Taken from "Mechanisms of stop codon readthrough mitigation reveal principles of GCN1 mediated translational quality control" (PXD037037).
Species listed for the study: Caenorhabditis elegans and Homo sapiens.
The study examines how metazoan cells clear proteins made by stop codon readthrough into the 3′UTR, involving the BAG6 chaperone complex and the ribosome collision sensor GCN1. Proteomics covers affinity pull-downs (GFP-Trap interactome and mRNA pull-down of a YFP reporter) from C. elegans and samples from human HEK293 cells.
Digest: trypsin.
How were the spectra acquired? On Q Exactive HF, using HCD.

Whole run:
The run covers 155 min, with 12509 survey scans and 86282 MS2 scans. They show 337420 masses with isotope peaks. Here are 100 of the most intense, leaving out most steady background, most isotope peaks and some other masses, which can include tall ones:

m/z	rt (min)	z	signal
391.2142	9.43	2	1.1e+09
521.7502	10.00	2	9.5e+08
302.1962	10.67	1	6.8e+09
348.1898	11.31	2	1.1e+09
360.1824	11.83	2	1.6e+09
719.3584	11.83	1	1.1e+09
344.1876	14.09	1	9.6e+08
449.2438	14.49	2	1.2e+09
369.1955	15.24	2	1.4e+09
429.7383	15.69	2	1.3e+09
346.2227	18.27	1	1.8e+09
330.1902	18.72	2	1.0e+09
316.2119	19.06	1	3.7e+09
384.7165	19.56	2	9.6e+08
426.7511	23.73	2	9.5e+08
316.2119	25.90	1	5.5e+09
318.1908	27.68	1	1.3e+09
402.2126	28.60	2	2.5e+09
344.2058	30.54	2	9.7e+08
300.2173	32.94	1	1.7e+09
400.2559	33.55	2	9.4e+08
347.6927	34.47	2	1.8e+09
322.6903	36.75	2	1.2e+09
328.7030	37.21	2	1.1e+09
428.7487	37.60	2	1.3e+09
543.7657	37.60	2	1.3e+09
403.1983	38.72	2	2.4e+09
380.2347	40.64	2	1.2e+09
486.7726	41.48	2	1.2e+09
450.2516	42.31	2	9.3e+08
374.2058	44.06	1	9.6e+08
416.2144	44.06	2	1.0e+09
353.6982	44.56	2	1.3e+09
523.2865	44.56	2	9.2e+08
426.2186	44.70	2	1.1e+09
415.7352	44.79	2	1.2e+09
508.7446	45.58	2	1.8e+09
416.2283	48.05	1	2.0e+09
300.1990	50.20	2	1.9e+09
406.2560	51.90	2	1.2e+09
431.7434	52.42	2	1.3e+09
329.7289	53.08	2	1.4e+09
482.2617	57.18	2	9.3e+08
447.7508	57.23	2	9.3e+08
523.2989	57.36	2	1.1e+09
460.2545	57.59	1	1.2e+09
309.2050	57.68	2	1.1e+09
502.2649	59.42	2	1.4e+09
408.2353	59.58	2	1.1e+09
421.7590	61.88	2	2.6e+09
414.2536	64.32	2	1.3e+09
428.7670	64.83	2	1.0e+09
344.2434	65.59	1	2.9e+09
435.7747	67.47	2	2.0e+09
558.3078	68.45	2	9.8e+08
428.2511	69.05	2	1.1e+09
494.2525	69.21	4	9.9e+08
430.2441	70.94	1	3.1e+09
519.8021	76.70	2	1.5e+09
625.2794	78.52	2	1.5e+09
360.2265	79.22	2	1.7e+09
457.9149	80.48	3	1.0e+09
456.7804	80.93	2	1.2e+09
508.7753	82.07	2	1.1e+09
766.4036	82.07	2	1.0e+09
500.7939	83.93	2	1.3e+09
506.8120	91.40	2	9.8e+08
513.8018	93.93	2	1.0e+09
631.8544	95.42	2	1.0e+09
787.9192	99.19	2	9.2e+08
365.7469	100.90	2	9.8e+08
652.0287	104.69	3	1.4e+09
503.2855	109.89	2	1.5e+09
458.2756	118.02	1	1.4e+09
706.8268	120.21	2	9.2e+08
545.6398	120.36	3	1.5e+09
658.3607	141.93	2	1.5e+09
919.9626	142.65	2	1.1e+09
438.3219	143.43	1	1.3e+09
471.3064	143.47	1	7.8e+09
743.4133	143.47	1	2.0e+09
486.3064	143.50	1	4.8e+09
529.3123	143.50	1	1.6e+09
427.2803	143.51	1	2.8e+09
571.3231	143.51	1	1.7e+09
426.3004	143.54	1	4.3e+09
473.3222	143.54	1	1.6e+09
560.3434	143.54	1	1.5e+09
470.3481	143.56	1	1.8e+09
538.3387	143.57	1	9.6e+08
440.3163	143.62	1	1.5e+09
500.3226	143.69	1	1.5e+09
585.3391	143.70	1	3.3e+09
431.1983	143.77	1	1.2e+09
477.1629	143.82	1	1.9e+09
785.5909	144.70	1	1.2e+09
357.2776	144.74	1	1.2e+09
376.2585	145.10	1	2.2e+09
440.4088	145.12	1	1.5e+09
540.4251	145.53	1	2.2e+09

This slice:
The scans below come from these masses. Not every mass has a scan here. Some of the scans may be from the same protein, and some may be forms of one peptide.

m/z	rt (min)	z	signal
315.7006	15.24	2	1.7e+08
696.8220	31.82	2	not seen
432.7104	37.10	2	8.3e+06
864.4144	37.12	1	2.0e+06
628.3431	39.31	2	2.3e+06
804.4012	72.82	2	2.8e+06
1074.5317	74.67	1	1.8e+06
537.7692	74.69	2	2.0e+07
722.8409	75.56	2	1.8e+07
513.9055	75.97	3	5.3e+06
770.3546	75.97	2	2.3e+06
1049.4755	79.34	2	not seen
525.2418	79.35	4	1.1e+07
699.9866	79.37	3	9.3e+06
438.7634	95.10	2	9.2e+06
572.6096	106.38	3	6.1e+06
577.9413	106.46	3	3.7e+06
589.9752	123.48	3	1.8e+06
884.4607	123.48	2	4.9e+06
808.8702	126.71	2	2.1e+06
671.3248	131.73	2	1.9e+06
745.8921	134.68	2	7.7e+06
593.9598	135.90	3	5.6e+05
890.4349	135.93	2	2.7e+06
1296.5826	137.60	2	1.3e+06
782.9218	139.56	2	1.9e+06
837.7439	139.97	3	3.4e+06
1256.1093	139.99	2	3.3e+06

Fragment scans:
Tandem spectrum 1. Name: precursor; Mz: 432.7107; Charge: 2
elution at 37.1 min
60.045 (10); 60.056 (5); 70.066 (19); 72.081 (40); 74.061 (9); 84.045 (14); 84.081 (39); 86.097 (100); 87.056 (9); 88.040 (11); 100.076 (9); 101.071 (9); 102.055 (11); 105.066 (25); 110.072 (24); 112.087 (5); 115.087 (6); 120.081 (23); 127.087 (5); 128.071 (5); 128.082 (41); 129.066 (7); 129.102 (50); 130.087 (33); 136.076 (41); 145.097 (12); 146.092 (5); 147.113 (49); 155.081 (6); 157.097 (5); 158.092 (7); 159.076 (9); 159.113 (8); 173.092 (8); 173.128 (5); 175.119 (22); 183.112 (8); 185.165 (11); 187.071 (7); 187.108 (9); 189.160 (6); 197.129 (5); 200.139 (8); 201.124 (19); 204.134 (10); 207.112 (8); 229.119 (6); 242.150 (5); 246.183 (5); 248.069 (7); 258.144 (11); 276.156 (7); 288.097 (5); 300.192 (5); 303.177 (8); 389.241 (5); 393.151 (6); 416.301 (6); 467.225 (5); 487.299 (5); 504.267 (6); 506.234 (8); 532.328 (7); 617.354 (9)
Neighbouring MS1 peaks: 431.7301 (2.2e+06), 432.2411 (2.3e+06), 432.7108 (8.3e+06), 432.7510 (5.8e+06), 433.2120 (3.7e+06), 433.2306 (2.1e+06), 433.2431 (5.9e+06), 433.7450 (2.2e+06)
Annotated peaks:
147.113,y1
276.156,y2
389.241,y3
504.267,y4
617.354,y5
248.069,b2
129.102,y1-H2O
130.087,y1-NH3
258.144,y2-H2O
60.045,a1
84.045,immonium E-H2O
84.081,immonium K-NH3
86.097,immonium L/I
88.040,immonium D
102.055,immonium E
Peptide call: SC[Carbamidomethyl]IDIEK [98%]
From: P-granule-associated novel protein 1 (pan-1, Q9U3A0)

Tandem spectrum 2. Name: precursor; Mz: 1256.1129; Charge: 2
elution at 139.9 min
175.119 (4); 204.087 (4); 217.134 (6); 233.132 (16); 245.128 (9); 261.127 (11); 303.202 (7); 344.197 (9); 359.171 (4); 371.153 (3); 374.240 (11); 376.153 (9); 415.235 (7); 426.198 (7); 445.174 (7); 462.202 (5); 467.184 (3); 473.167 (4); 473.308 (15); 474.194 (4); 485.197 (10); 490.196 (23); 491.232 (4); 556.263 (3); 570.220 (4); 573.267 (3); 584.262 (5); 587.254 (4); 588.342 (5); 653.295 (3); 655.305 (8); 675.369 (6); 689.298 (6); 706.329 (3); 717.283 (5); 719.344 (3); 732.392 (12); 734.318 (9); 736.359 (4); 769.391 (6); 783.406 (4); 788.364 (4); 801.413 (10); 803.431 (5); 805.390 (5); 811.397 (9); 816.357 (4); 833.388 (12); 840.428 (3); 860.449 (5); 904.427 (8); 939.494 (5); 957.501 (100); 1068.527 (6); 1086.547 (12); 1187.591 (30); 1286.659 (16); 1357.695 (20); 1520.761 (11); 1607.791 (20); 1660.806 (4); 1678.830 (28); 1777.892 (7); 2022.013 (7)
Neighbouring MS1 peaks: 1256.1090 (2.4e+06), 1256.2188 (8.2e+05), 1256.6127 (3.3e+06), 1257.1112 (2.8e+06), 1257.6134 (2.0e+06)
Annotated peaks:
303.202,y3
374.240,y4
473.308,y5
588.342,y6
675.369,y7
732.392,y8
803.431,y9
860.449,y10
957.501,y11
1086.547,y12
1187.591,y13
1286.659,y14
1357.695,y15
1520.761,y16
1607.791,y17
1678.830,y18
1777.892,y19
2022.013,y21
1068.527,y22++
261.127,b2
376.153,b3
490.196,b4
587.254,b5
734.318,b6
833.388,b7
904.427,b8
939.494,y11-H2O
1660.806,y18-H2O
426.198,b4-CH4SO
473.167,b4-NH3
570.220,b5-NH3
769.391,b7-CH4SO
816.357,b7-NH3
840.428,b8-CH4SO
233.132,a2
462.202,a4
805.390,a7
217.134,int(PF-CO)
245.128,int(PF)
344.197,int(PFV)
359.171,int(NPF)
415.235,int(PFVA)
485.197,int(PGAGSD)
Peptide call: M[Oxidation]IDNPFVASYAVTEPGAGSDVAGVK [99%]
From: Medium-chain specific acyl-CoA dehydrogenase, mitochondrial (acdh-7, Q22781)

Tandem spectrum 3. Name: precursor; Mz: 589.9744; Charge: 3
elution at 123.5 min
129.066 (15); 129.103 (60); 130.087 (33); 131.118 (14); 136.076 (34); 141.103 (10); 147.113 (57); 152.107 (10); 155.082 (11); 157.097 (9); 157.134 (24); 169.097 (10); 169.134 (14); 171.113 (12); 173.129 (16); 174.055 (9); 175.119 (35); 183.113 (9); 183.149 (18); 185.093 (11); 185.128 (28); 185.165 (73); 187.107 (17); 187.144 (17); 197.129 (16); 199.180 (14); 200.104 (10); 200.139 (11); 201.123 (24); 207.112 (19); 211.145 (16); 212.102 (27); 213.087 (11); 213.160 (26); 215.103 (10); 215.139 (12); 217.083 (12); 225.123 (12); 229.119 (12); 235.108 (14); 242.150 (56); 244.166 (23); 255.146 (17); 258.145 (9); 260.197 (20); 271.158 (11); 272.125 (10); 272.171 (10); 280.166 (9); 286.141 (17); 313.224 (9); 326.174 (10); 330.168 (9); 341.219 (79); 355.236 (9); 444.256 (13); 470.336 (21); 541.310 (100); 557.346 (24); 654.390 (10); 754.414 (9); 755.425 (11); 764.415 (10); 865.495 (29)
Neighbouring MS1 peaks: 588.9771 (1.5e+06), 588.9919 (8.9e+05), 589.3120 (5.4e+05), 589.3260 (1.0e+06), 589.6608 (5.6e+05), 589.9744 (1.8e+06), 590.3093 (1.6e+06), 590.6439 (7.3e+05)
Annotated peaks:
175.119,y1
272.171,y2
444.256,y4
541.310,y5
271.158,y5++
654.390,y6
865.495,y8
185.128,b2
242.150,b3
341.219,b4
255.146,y2-NH3
157.134,a2
313.224,a4
272.125,int(GVD)
Peptide call: LAGVDVSNM[Oxidation]PNIPTAPR [99%]
From: Probable glycylpeptide N-tetradecanoyltransferase (nmt-1, P46548)

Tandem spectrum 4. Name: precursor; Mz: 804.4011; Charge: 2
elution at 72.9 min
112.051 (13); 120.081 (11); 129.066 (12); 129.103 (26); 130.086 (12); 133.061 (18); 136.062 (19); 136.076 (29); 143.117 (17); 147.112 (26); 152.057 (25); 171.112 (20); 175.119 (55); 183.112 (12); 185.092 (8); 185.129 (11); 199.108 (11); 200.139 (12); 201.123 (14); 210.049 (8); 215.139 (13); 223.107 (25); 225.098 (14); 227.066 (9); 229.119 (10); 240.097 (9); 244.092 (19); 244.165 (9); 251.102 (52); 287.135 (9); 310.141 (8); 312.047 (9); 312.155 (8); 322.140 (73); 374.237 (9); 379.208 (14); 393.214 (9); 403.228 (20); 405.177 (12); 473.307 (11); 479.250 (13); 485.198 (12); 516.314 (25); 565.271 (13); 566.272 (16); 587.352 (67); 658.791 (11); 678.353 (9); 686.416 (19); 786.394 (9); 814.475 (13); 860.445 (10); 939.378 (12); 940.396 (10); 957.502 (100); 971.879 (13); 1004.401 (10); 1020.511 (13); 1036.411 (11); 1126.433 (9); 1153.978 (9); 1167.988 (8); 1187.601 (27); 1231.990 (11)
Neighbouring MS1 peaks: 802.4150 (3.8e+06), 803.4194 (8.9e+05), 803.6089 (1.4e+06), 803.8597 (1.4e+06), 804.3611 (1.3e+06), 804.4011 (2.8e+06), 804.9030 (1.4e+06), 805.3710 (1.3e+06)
Against scan 2, the neutral mass is about 903.42 Da lighter. Shared peaks include scan 2's y4, y5, y10, y11 and y13.
Annotated peaks:
147.112,y1
374.237,y4
473.307,y5
860.445,y10
957.502,y11
479.250,y11++
1187.601,y13
251.102,b2
322.140,b3
129.103,y1-H2O
130.086,y1-NH3
786.394,y9-NH3
393.214,y9-H2O++
223.107,a2
485.198,int(PGAGSD)
136.076,immonium Y
Peptide call: SYAVTEPGAGSDVAGVK [99%]
From: Medium-chain specific acyl-CoA dehydrogenase, mitochondrial (acdh-7, Q22781)

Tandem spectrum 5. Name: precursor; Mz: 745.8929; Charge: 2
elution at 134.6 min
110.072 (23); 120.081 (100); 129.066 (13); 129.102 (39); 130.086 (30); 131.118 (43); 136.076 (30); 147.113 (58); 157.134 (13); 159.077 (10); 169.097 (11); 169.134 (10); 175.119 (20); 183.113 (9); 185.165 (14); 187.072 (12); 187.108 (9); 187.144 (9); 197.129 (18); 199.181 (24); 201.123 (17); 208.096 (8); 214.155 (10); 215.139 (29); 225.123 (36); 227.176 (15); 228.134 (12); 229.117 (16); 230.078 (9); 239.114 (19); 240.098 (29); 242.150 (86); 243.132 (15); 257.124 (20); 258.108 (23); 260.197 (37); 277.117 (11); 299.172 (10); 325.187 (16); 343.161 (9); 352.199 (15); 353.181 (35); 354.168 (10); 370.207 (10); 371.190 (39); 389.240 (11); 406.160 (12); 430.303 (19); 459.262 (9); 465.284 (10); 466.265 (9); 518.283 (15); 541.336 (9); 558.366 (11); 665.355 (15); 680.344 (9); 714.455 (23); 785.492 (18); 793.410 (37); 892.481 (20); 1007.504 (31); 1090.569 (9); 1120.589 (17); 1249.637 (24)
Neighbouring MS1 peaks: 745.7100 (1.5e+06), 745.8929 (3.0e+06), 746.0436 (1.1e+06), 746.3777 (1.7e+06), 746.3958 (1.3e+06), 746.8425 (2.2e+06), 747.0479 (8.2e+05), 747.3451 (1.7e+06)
Annotated peaks:
147.113,y1
260.197,y2
389.240,y3
518.283,y4
665.355,y5
793.410,y7
892.481,y8
1007.504,y9
1120.589,y10
1249.637,y11
242.150,b2
371.190,b3
129.102,y1-H2O
130.086,y1-NH3
680.344,y12-H2O++
225.123,b2-NH3
353.181,b3-H2O
354.168,b3-NH3
466.265,b4-H2O
214.155,a2
129.066,int(GA)
201.123,int(ID-CO)
215.139,int(EI-CO)
228.134,int(VGA)
229.117,int(ID)
240.098,int(QE-H2O)
243.132,int(EI)
258.108,int(QE)
277.117,int(FE)
343.161,int(DVGA)
406.160,int(FEE)
120.081,immonium F
Peptide call: IQEIDVGAFEELK [99%]
From: P-granule-associated novel protein 1 (pan-1, Q9U3A0)

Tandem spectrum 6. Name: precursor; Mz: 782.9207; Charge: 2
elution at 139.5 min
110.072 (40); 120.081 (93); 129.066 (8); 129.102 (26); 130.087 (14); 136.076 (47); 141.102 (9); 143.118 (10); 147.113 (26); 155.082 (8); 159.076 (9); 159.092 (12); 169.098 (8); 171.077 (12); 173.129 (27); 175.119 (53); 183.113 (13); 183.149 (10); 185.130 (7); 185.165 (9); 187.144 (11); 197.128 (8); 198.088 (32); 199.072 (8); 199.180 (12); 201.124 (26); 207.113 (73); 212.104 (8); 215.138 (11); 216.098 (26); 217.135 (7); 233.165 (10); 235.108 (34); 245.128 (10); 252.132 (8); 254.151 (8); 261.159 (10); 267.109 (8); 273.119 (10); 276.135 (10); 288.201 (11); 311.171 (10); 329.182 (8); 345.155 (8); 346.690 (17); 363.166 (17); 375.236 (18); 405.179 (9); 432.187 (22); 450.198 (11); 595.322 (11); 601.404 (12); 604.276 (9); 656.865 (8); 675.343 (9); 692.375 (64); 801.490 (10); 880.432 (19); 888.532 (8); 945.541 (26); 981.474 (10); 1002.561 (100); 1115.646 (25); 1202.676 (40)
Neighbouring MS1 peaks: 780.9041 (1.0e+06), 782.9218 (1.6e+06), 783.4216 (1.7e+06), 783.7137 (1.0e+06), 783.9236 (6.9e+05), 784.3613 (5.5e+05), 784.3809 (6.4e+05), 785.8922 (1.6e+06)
Annotated peaks:
175.119,y1
288.201,y2
375.236,y3
601.404,y5
801.490,y7
945.541,y9
1002.561,y10
1115.646,y11
1202.676,y12
235.108,b2
363.166,b3
450.198,b4
656.865,y13-H2O++
345.155,b3-H2O
432.187,b4-H2O
207.113,a2
159.076,int(SA)
173.129,int(SL-CO)
183.113,int(SL-H2O)
198.088,int(QS-H2O)
201.124,int(SL)
216.098,int(QS)
273.119,int(GGSA)
276.135,int(FQ)
311.171,int(QSL-H2O)
329.182,int(QSL)
120.081,immonium F
Peptide call: SFQSLGGSAELLSLR [99%]
From: P-granule-associated novel protein 1 (pan-1, Q9U3A0)

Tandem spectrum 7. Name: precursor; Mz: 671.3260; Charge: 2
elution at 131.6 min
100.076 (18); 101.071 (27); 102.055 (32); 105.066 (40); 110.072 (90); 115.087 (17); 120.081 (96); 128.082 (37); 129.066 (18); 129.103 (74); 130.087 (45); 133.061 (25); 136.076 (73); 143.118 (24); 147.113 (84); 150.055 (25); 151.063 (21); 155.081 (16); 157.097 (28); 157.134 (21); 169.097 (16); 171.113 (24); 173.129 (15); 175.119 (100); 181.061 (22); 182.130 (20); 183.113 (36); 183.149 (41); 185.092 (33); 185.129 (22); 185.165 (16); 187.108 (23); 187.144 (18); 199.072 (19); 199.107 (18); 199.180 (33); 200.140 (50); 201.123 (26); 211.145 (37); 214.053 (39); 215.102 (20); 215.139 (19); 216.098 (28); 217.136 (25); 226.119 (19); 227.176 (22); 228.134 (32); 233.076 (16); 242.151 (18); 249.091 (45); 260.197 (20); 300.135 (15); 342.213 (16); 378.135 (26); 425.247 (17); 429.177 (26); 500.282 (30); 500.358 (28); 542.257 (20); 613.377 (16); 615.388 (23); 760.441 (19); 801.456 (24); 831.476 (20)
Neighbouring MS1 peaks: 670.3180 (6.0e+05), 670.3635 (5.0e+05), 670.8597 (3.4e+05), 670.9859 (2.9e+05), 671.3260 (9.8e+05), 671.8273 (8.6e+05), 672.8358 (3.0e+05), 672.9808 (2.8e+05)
Annotated peaks:
147.113,y1
260.197,y2
801.456,y6
249.091,b2
378.135,b3
129.103,y1-H2O
130.087,y1-NH3
185.092,b2-CH4SO
102.055,immonium E
136.076,immonium Y
Peptide call: TM[Oxidation]EYPW[Oxidation]EIIK [40%]; else TM[Oxidation]EYP[Oxidation]WEIIK [15%]; else something else [45%]
Same sequence; the site is what is uncertain.
From: Medium-chain specific acyl-CoA dehydrogenase, mitochondrial (acdh-7, Q22781), if the peptide is right

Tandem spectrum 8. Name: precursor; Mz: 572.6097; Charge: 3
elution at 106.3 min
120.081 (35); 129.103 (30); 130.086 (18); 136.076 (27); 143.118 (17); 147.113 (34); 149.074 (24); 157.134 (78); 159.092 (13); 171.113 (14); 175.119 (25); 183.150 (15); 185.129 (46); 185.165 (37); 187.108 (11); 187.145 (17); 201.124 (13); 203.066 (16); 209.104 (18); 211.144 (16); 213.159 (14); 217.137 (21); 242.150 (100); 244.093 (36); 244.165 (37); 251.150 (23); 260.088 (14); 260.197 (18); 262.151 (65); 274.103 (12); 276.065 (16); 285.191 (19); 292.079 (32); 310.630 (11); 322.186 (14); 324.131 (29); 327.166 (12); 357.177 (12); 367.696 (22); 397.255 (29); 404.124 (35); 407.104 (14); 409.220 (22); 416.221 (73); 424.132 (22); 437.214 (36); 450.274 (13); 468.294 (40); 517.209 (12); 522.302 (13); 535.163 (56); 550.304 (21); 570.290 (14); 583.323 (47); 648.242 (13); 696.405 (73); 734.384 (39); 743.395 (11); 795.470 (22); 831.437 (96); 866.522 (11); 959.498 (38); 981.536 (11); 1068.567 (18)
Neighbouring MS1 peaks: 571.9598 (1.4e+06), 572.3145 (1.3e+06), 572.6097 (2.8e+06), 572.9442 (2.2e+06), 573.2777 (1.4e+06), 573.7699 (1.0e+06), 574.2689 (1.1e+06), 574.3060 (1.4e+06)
Annotated peaks:
147.113,y1
260.197,y2
397.255,y3
468.294,y4
583.323,y5
696.405,y6
795.470,y7
981.536,y9
1068.567,y10
292.079,b2
407.104,b3
535.163,b4
648.242,b5
129.103,y1-H2O
130.086,y1-NH3
274.103,int(SDA)
322.186,int(AHL)
324.131,int(DAH)
357.177,int(DQI)
404.124,int(C[Carbamidomethyl]DQ)
437.214,int(LDAH)
517.209,int(C[Carbamidomethyl]DQI)
Peptide call: MC[Carbamidomethyl]DQISDAVLDAHLK [99%]
From: Probable S-adenosylmethionine synthase 1 (sams-1, O17680)

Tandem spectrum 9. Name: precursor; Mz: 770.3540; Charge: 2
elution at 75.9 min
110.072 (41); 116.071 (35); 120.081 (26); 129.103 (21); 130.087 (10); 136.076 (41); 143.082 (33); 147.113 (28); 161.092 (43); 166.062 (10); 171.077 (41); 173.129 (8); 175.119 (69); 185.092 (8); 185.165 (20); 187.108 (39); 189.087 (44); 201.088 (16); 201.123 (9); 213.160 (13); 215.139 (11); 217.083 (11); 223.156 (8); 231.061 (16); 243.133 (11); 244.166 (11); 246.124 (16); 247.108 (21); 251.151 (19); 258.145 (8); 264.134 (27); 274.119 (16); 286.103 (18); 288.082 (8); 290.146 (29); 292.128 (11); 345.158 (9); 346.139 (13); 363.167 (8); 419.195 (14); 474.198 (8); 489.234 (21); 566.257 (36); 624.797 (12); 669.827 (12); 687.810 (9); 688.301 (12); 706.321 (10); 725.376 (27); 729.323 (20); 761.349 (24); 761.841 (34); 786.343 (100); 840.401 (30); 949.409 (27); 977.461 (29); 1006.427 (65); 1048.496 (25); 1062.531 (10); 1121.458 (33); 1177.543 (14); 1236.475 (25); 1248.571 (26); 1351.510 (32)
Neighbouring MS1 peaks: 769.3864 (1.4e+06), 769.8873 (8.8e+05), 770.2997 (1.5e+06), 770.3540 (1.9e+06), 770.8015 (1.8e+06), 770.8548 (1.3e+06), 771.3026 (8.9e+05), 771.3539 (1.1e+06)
Annotated peaks:
725.376,y6
840.401,y7
977.461,y8
489.234,y8++
1048.496,y9
1177.543,y10
1248.571,y11
624.797,y11++
706.321,y12++
292.128,b2
363.167,b3
687.810,b12++
274.119,b2-H2O
345.158,b3-H2O
346.139,b3-NH3
474.198,b4-H2O
264.134,a2
761.349,parent-H2O++
761.841,parent-NH3++
110.072,immonium H
120.081,immonium F
136.076,immonium Y
Peptide call: QYAEAHDNAAFRF [99%]
From: MARVEL domain-containing protein (C39H7.4, Q18550)
Looks chimeric with: STDDDGYGYFEDR (2+), giving y1 175.119, b2 189.087, y2 290.146, y4 566.257, y5 729.323, y6 786.343, y7 949.409, y8 1006.427, y9 1121.458, y10 1236.475, y11 1351.510

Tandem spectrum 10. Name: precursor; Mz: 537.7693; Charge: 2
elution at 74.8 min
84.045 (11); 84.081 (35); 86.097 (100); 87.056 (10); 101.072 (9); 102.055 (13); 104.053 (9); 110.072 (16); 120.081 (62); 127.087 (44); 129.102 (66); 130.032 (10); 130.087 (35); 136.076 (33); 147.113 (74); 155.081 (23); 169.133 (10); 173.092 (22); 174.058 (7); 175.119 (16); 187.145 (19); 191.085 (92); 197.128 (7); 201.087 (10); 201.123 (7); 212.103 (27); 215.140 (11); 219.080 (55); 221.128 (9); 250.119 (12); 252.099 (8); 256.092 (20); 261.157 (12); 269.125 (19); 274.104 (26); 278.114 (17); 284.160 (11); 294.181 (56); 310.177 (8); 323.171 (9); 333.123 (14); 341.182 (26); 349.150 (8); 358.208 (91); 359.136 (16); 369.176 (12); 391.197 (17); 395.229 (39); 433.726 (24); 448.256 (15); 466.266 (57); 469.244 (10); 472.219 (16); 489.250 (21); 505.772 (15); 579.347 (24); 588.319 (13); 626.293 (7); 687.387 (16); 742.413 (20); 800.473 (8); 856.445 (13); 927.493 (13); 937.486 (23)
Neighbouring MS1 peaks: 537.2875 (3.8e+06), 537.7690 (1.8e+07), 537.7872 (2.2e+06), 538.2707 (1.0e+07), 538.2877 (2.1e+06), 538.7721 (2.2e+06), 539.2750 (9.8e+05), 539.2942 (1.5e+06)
Annotated peaks:
147.113,y1
294.181,y2
395.229,y3
466.266,y4
579.347,y5
742.413,y6
927.493,y8
219.080,b2
333.123,b3
129.102,y1-H2O
130.087,y1-NH3
448.256,y4-H2O
155.081,b2-CH4SO
269.125,b3-CH4SO
191.085,a2
505.772,parent-CH4SO++
173.092,int(AT)
250.119,int(NY-CO)
278.114,int(NY)
349.150,int(ANY)
391.197,int(NYI)
84.081,immonium K-NH3
86.097,immonium L/I
87.056,immonium N
104.053,immonium M
120.081,immonium F
136.076,immonium Y
Peptide call: M[Oxidation]ANYIATFK [99%]
From: Equilibrative nucleoside transporter 3 (ent-2, Q93871)

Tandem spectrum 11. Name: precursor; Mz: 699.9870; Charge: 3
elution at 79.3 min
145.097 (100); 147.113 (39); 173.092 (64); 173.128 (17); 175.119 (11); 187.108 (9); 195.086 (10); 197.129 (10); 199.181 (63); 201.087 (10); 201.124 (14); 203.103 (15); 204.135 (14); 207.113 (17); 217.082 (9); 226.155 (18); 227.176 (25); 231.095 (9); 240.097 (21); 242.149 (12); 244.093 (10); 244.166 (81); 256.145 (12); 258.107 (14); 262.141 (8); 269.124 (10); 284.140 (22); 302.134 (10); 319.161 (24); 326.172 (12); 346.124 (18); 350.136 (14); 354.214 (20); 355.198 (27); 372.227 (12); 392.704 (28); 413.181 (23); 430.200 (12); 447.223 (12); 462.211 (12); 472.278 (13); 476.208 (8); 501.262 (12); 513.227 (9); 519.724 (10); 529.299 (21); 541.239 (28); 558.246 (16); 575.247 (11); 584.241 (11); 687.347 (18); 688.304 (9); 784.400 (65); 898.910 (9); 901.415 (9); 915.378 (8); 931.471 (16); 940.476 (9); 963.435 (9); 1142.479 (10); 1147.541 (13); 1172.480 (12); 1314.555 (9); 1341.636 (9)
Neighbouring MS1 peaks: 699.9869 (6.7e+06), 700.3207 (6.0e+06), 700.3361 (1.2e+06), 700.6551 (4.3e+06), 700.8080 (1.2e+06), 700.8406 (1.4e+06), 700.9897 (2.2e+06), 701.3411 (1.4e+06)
Annotated peaks:
147.113,y1
244.166,y2
372.227,y3
501.262,y4
687.347,y5
784.400,y6
392.704,y6++
931.471,y7
1147.541,y9
1341.636,y11
898.910,y15++
963.435,y16++
173.092,b2
302.134,b3
476.208,b9++
519.724,b10++
584.241,b11++
1314.555,b12
226.155,y2-H2O
354.214,y3-H2O
355.198,y3-NH3
145.097,a2
195.086,int(GH)
201.087,int(AE)
217.082,int(SE)
240.097,int(EQ-H2O)
244.093,int(EN)
256.145,int(PW-CO)
258.107,int(EQ)
284.140,int(PW)
413.181,int(PWE)
541.239,int(PWEQ)
Peptide call: TAENGHFGHSEFPWEQPK [99%]
From: Probable S-adenosylmethionine synthase 1 (sams-1, O17680)

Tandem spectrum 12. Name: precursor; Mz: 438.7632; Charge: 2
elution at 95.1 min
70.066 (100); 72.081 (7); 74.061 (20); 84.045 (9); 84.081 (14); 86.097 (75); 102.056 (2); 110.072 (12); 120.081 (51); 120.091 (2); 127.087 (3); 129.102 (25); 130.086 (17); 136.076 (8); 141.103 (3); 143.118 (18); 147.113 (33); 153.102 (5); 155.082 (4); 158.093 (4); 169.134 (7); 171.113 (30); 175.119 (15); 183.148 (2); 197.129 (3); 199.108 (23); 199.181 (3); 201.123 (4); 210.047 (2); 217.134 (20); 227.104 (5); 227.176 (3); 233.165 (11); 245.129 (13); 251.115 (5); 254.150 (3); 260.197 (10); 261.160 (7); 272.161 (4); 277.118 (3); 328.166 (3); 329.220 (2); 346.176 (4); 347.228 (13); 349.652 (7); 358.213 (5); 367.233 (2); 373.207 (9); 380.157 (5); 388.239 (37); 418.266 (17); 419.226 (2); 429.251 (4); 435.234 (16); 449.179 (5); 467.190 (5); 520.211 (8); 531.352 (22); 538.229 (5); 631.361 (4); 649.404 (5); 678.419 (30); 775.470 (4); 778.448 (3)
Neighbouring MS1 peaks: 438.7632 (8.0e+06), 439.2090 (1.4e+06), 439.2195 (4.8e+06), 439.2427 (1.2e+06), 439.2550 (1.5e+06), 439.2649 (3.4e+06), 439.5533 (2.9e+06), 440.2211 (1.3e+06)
Annotated peaks:
147.113,y1
260.197,y2
347.228,y3
418.266,y4
531.352,y5
678.419,y6
775.470,y7
388.239,y7++
199.108,b2
346.176,b3
129.102,y1-H2O
130.086,y1-NH3
329.220,y3-H2O
201.123,y4-NH3++
328.166,b3-H2O
74.061,a1
171.113,a2
217.134,int(PF-CO)
233.165,int(FL-CO)
245.129,int(PF)
254.150,int(LAS-H2O)
261.160,int(FL)
272.161,int(LAS)
358.213,int(PFL)
419.226,int(FLAS)
429.251,int(PFLA)
70.066,immonium P
84.081,immonium K-NH3
86.097,immonium L/I
120.081,immonium F
Peptide call: TPFLASLK [99%]
From: P-granule-associated novel protein 1 (pan-1, Q9U3A0)

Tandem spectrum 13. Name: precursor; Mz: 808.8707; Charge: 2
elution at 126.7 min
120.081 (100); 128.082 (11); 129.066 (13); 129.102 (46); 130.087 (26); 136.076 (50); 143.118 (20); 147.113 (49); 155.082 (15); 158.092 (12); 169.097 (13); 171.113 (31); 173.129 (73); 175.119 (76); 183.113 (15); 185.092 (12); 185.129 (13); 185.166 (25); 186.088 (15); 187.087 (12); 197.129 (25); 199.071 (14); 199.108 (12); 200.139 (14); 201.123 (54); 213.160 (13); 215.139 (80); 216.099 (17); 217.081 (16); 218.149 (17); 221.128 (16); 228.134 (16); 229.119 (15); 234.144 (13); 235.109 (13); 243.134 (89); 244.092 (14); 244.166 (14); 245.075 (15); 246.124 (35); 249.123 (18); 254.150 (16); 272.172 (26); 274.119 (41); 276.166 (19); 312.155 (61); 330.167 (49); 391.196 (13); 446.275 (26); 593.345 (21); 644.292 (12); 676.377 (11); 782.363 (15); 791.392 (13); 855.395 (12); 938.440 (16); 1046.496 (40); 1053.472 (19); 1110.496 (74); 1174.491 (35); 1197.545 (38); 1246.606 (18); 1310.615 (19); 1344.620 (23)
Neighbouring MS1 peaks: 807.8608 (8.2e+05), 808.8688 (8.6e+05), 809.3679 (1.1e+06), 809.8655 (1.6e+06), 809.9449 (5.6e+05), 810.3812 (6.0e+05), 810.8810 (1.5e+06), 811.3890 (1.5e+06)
Annotated peaks:
175.119,y1
276.166,y2
446.275,y4
593.345,y5
855.395,y7
1174.491,y10
644.292,y11++
243.134,b2
330.167,b3
158.092,y1-NH3
676.377,y6-CH4SO
938.440,y8-CH4SO
1053.472,y9-CH4SO
1110.496,y10-CH4SO
1310.615,y12-CH4SO
312.155,b3-H2O
215.139,a2
120.081,immonium F
Peptide call: IESIGDM[Oxidation]DM[Oxidation]FGLTR [99%]
From: P-granule-associated novel protein 1 (pan-1, Q9U3A0)

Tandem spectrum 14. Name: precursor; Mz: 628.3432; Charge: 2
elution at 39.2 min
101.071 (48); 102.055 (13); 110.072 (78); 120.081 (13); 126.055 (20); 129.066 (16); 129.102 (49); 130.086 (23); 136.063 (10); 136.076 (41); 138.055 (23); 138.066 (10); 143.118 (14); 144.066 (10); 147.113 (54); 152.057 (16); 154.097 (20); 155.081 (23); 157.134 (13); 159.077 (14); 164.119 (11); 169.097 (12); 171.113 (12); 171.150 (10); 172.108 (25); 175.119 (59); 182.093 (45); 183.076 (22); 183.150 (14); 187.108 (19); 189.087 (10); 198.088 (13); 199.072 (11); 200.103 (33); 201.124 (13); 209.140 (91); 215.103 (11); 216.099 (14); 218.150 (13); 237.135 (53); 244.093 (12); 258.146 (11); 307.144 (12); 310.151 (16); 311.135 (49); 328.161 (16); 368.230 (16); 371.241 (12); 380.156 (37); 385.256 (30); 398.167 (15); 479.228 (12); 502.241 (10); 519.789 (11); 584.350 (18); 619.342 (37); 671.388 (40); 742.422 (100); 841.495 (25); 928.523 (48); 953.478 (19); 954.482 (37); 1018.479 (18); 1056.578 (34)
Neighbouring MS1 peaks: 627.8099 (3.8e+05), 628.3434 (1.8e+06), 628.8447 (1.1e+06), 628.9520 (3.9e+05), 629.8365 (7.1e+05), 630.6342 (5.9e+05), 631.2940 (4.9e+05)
Annotated peaks:
175.119,y1
385.256,y3
584.350,y5
671.388,y6
742.422,y7
841.495,y8
928.523,y9
1056.578,y10
200.103,b2
328.161,b3
368.230,y3-NH3
519.789,y10-H2O++
182.093,b2-H2O
183.076,b2-NH3
310.151,b3-H2O
311.135,b3-NH3
398.167,b4-NH3
101.071,a1
172.108,a2
619.342,parent-H2O++
143.118,int(VA-CO)
159.077,int(AS)
169.097,int(SV-H2O)
171.113,int(VA)
187.108,int(SV)
198.088,int(QS-H2O)
216.099,int(QS)
258.146,int(SVA)
Peptide call: QAQSVASAQPIR [99%]
From: MARVEL domain-containing protein (C39H7.4, Q18550)

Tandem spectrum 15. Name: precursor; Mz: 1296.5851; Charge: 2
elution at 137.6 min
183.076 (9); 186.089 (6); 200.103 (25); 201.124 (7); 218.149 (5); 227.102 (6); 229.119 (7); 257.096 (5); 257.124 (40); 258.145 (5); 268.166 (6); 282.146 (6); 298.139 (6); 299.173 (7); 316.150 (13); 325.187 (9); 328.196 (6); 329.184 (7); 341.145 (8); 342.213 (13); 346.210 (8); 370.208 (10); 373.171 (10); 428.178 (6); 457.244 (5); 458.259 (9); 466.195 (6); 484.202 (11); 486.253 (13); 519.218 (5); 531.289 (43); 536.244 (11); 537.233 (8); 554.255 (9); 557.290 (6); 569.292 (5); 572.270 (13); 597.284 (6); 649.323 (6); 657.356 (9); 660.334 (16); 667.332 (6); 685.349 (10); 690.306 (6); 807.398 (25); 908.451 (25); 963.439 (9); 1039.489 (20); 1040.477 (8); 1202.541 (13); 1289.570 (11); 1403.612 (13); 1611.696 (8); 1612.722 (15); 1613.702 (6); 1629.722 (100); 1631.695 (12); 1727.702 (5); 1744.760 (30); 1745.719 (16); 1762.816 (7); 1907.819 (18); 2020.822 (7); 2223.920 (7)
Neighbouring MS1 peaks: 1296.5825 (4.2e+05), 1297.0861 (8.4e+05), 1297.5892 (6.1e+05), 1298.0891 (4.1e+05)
Annotated peaks:
218.149,y2
346.210,y3
531.289,y5
660.334,y6
807.398,y7
908.451,y8
1039.489,y9
1202.541,y10
1289.570,y11
1403.612,y12
1629.722,y14
1744.760,y15
1907.819,y16
200.103,b2
257.124,b3
370.208,b4
457.244,b5
572.270,b6
685.349,b7
963.439,b9
201.124,y2-NH3
328.196,y3-H2O
329.184,y3-NH3
1611.696,y14-H2O
1612.722,y14-NH3
1727.702,y15-NH3
183.076,b2-NH3
554.255,b6-H2O
667.332,b7-H2O
342.213,a4
657.356,a7
186.089,int(QG)
227.102,int(PE)
229.119,int(DL)
258.145,int(GLS)
298.139,int(LSD-H2O)
299.173,int(QGL)
316.150,int(LSD)
341.145,int(PEN)
373.171,int(GLSD)
428.178,int(PENS)
Peptide call: AQGLSDLYDPENSYMTFEGQQAK [99%]
From: Probable nuclear transport factor 2 (ran-4, Q21735)

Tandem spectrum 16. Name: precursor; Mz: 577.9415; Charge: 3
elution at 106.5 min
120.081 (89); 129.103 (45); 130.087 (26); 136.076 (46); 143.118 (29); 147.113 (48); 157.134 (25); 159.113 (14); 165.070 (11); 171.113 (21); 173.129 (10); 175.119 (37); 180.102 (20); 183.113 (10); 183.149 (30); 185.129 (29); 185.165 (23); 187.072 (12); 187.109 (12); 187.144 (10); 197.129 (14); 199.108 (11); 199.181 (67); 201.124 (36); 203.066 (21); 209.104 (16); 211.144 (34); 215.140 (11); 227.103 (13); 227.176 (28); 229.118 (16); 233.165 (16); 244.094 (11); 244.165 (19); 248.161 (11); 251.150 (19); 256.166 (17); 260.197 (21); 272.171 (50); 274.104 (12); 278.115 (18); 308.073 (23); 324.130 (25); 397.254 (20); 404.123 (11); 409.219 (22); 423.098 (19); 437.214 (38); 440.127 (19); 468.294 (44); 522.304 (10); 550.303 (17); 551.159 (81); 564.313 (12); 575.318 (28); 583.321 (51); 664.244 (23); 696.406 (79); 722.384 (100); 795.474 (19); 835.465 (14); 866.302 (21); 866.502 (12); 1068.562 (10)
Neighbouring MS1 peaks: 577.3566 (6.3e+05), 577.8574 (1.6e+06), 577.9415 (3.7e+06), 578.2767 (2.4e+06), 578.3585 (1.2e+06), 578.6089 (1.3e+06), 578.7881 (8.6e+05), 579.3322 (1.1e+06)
Against scan 8, the neutral mass is about 16.00 Da heavier. Shared peaks include scan 8's y1, y2, y3, y4, y5, y6, y7 and y10. Moved by the same mass: scan 8's b2 to 308.073, b3 to 423.098, b4 to 551.159, b5 to 664.244.
Annotated peaks:
147.113,y1
260.197,y2
397.254,y3
468.294,y4
583.321,y5
696.406,y6
795.474,y7
866.502,y8
1068.562,y10
308.073,b2
423.098,b3
551.159,b4
664.244,b5
866.302,b7
129.103,y1-H2O
130.087,y1-NH3
274.104,int(SDA)
324.130,int(DAH)
404.123,int(C[Carbamidomethyl]DQ)
437.214,int(LDAH)
Peptide call: M[Oxidation]C[Carbamidomethyl]DQISDAVLDAHLK [99%]
From: Probable S-adenosylmethionine synthase 1 (sams-1, O17680)

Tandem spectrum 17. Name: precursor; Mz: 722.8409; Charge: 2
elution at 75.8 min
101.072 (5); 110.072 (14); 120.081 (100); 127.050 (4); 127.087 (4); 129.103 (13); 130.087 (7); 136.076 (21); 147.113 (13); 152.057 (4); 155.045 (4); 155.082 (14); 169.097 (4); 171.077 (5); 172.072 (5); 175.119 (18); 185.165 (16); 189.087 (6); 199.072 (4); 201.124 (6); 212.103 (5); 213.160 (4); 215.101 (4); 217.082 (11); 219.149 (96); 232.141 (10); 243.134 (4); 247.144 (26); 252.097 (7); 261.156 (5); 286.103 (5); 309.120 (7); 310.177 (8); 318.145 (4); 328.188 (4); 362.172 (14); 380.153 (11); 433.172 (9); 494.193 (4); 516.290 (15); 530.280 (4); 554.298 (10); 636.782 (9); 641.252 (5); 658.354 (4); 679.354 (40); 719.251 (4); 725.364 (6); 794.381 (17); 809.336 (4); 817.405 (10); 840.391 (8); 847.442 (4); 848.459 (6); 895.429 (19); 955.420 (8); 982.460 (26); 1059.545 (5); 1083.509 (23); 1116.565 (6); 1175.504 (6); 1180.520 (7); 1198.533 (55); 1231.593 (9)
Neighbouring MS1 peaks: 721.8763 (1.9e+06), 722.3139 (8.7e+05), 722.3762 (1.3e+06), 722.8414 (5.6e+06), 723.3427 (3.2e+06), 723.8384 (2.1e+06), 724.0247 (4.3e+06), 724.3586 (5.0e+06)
Annotated peaks:
175.119,y1
232.141,y2
516.290,y5
679.354,y6
794.381,y7
895.429,y8
982.460,y9
1083.509,y10
1198.533,y11
247.144,b2
362.172,b3
1180.520,y11-H2O
219.149,a2
171.077,int(TS-H2O)
172.072,int(GN)
189.087,int(TS)
199.072,int(DT-H2O)
215.101,int(VD)
217.082,int(DT)
120.081,immonium F
136.076,immonium Y
Peptide call: FVDTSTDYGNIGR [99%]
From: MARVEL domain-containing protein (C39H7.4, Q18550)

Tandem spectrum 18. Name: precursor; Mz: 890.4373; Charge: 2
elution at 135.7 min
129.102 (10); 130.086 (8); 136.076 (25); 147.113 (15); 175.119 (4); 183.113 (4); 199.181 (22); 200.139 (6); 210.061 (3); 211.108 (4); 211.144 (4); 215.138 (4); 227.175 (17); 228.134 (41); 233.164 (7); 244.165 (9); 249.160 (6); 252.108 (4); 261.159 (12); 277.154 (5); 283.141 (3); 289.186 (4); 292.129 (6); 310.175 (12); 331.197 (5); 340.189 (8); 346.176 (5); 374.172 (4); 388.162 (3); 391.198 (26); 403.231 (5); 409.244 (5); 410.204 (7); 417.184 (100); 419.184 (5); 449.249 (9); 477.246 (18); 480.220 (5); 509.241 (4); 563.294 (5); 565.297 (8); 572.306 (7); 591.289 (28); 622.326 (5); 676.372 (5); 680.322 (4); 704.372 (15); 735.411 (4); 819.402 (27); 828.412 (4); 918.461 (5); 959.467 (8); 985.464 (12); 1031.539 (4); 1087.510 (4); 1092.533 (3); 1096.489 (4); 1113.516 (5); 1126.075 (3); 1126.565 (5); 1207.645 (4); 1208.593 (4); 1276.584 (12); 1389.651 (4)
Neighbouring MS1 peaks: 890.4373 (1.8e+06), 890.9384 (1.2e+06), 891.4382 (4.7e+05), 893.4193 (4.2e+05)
Annotated peaks:
147.113,y1
244.165,y2
331.197,y3
565.297,y5
680.322,y6
985.464,y9
1113.516,y10
1276.584,y11
228.134,b2
391.198,b3
129.102,y1-H2O
130.086,y1-NH3
1096.489,y10-NH3
211.108,b2-NH3
374.172,b3-NH3
200.139,a2
136.076,immonium Y
Peptide call: LNYLYQGTFDSFSPK [99%]
From: P-granule-associated novel protein 1 (pan-1, Q9U3A0)
Looks chimeric with: LLATQAHLGSTNLNFQMQQYVYK (3+), giving b2 227.175, y2 310.175, y3 409.244, y4 572.306, b7 735.411, y7 959.467, b12 1207.645

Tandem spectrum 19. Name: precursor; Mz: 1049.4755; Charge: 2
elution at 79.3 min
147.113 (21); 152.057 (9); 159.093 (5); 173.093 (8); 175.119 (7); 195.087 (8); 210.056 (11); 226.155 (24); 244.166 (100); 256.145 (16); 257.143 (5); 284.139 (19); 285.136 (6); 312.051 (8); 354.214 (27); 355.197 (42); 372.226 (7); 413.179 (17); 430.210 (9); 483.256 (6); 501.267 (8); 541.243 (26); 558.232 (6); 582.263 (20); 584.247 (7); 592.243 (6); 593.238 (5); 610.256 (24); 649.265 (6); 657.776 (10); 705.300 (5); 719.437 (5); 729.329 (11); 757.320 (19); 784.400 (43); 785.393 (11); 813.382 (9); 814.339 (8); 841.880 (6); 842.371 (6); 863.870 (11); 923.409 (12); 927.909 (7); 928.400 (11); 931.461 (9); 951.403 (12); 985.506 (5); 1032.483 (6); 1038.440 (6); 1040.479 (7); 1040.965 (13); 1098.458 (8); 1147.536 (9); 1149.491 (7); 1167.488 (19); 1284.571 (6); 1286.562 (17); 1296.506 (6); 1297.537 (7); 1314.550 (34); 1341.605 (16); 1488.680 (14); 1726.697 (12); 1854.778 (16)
Same neutral mass as scan 11, in a different charge state and at about the same time. The peaks in common include scan 11's b12, y1, y2, y3, y4, y6, y7 and y9.
Annotated peaks:
147.113,y1
244.166,y2
372.226,y3
501.267,y4
784.400,y6
931.461,y7
1147.536,y9
1341.605,y11
1488.680,y12
813.382,y13++
841.880,y14++
173.093,b2
610.256,b6
757.320,b7
814.339,b8
951.403,b9
1038.440,b10
1167.488,b11
584.247,b11++
1314.550,b12
657.776,b12++
1726.697,b15
863.870,b15++
1854.778,b16
927.909,b16++
226.155,y2-H2O
354.214,y3-H2O
355.197,y3-NH3
483.256,y4-H2O
592.243,b6-H2O
593.238,b6-NH3
1149.491,b11-H2O
1297.537,b12-NH3
649.265,b12-NH3++
582.263,a6
729.329,a7
923.409,a9
1286.562,a12
1040.479,parent-H2O++
1040.965,parent-NH3++
195.087,int(GH)
256.145,int(PW-CO)
284.139,int(PW)
285.136,int(HF)
413.179,int(PWE)
541.243,int(PWEQ)
159.093,immonium W
Peptide call: TAENGHFGHSEFPWEQPK [99%]
From: Probable S-adenosylmethionine synthase 1 (sams-1, O17680)

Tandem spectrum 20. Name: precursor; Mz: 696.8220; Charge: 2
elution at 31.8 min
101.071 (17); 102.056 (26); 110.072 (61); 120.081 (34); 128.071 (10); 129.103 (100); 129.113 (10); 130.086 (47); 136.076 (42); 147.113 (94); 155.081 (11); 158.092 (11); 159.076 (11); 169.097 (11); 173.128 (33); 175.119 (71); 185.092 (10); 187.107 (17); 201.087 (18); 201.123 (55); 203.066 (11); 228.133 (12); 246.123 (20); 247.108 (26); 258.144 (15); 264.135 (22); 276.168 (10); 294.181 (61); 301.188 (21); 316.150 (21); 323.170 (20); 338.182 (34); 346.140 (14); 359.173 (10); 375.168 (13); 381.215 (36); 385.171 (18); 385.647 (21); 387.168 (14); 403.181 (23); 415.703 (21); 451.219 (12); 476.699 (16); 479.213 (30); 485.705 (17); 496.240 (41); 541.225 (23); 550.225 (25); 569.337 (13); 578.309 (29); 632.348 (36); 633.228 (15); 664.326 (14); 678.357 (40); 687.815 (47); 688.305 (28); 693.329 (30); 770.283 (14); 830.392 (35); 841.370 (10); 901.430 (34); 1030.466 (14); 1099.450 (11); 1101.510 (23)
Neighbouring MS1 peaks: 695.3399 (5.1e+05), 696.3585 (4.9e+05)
Compared with scan 9, the neutral mass is about 147.06 Da lighter. Moved by the same mass, divided by the ion's charge: scan 9's y6 to 578.309 (y5 here), y7 to 693.329 (y6 here), y8 to 830.392 (y7 here), y8++ to 415.703 (y7++ here), y9 to 901.430 (y8 here).
Annotated peaks:
175.119,y1
578.309,y5
693.329,y6
830.392,y7
415.703,y7++
901.430,y8
451.219,y8++
1030.466,y9
1101.510,y10
158.092,y1-NH3
346.140,b3-NH3
101.071,a1
264.135,a2
687.815,parent-H2O++
688.305,parent-NH3++
102.056,immonium E
110.072,immonium H
120.081,immonium F
129.113,immonium R
136.076,immonium Y
Peptide call: QYAEAHDNAAFR [99%]
From: MARVEL domain-containing protein (C39H7.4, Q18550)

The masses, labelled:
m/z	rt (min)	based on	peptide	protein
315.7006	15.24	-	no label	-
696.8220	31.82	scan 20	QYAEAHDNAAFR	C39H7.4
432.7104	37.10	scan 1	SC[Carbamidomethyl]IDIEK	pan-1
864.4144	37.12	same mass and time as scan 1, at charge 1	SC[Carbamidomethyl]IDIEK	pan-1
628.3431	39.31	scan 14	QAQSVASAQPIR	C39H7.4
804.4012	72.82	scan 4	SYAVTEPGAGSDVAGVK	acdh-7
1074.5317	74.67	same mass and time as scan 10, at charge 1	M[Oxidation]ANYIATFK	ent-2
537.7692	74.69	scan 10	M[Oxidation]ANYIATFK	ent-2
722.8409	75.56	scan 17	FVDTSTDYGNIGR	C39H7.4
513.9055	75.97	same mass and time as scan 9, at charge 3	QYAEAHDNAAFRF	C39H7.4
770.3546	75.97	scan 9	QYAEAHDNAAFRF	C39H7.4
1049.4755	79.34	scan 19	TAENGHFGHSEFPWEQPK	sams-1
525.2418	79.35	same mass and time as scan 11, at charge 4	TAENGHFGHSEFPWEQPK	sams-1
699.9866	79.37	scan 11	TAENGHFGHSEFPWEQPK	sams-1
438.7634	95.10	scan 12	TPFLASLK	pan-1
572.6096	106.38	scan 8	MC[Carbamidomethyl]DQISDAVLDAHLK	sams-1
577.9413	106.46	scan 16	M[Oxidation]C[Carbamidomethyl]DQISDAVLDAHLK	sams-1
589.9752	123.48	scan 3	LAGVDVSNM[Oxidation]PNIPTAPR	nmt-1
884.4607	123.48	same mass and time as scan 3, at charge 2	LAGVDVSNM[Oxidation]PNIPTAPR	nmt-1
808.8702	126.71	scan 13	IESIGDM[Oxidation]DM[Oxidation]FGLTR	pan-1
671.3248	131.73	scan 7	TM[Oxidation]EYPW[Oxidation]EIIK (only a guess)	acdh-7, if the peptide is right
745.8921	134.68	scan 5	IQEIDVGAFEELK	pan-1
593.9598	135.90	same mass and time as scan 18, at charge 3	LNYLYQGTFDSFSPK	pan-1
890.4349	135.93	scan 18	LNYLYQGTFDSFSPK	pan-1
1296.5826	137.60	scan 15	AQGLSDLYDPENSYMTFEGQQAK	ran-4
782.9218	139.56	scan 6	SFQSLGGSAELLSLR	pan-1
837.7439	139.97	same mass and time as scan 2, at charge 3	M[Oxidation]IDNPFVASYAVTEPGAGSDVAGVK	acdh-7
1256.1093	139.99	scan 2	M[Oxidation]IDNPFVASYAVTEPGAGSDVAGVK	acdh-7

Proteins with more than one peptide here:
- Scans 1, 5, 6, 12, 13 and 18: 6 peptides of P-granule-associated novel protein 1 (pan-1, Q9U3A0). These scans cover residues 23-29, 121-135, 163-175, 304-317, 368-375 and 432-446 of its 594 residues.
- Scans 2 and 4: 2 peptides of Medium-chain specific acyl-CoA dehydrogenase, mitochondrial (acdh-7, Q22781). These scans cover residues 136-160 of its 412 residues. Scan 7 may belong here too.
- Scans 8, 11, 16 and 19: 2 peptides of Probable S-adenosylmethionine synthase 1 (sams-1, O17680). These scans cover residues 20-34 and 361-378 of its 403 residues.
- Scans 9, 14, 17 and 20: 4 peptides of MARVEL domain-containing protein (C39H7.4, Q18550). These scans cover residues 7-18, 113-125 and 379-391 of its 391 residues.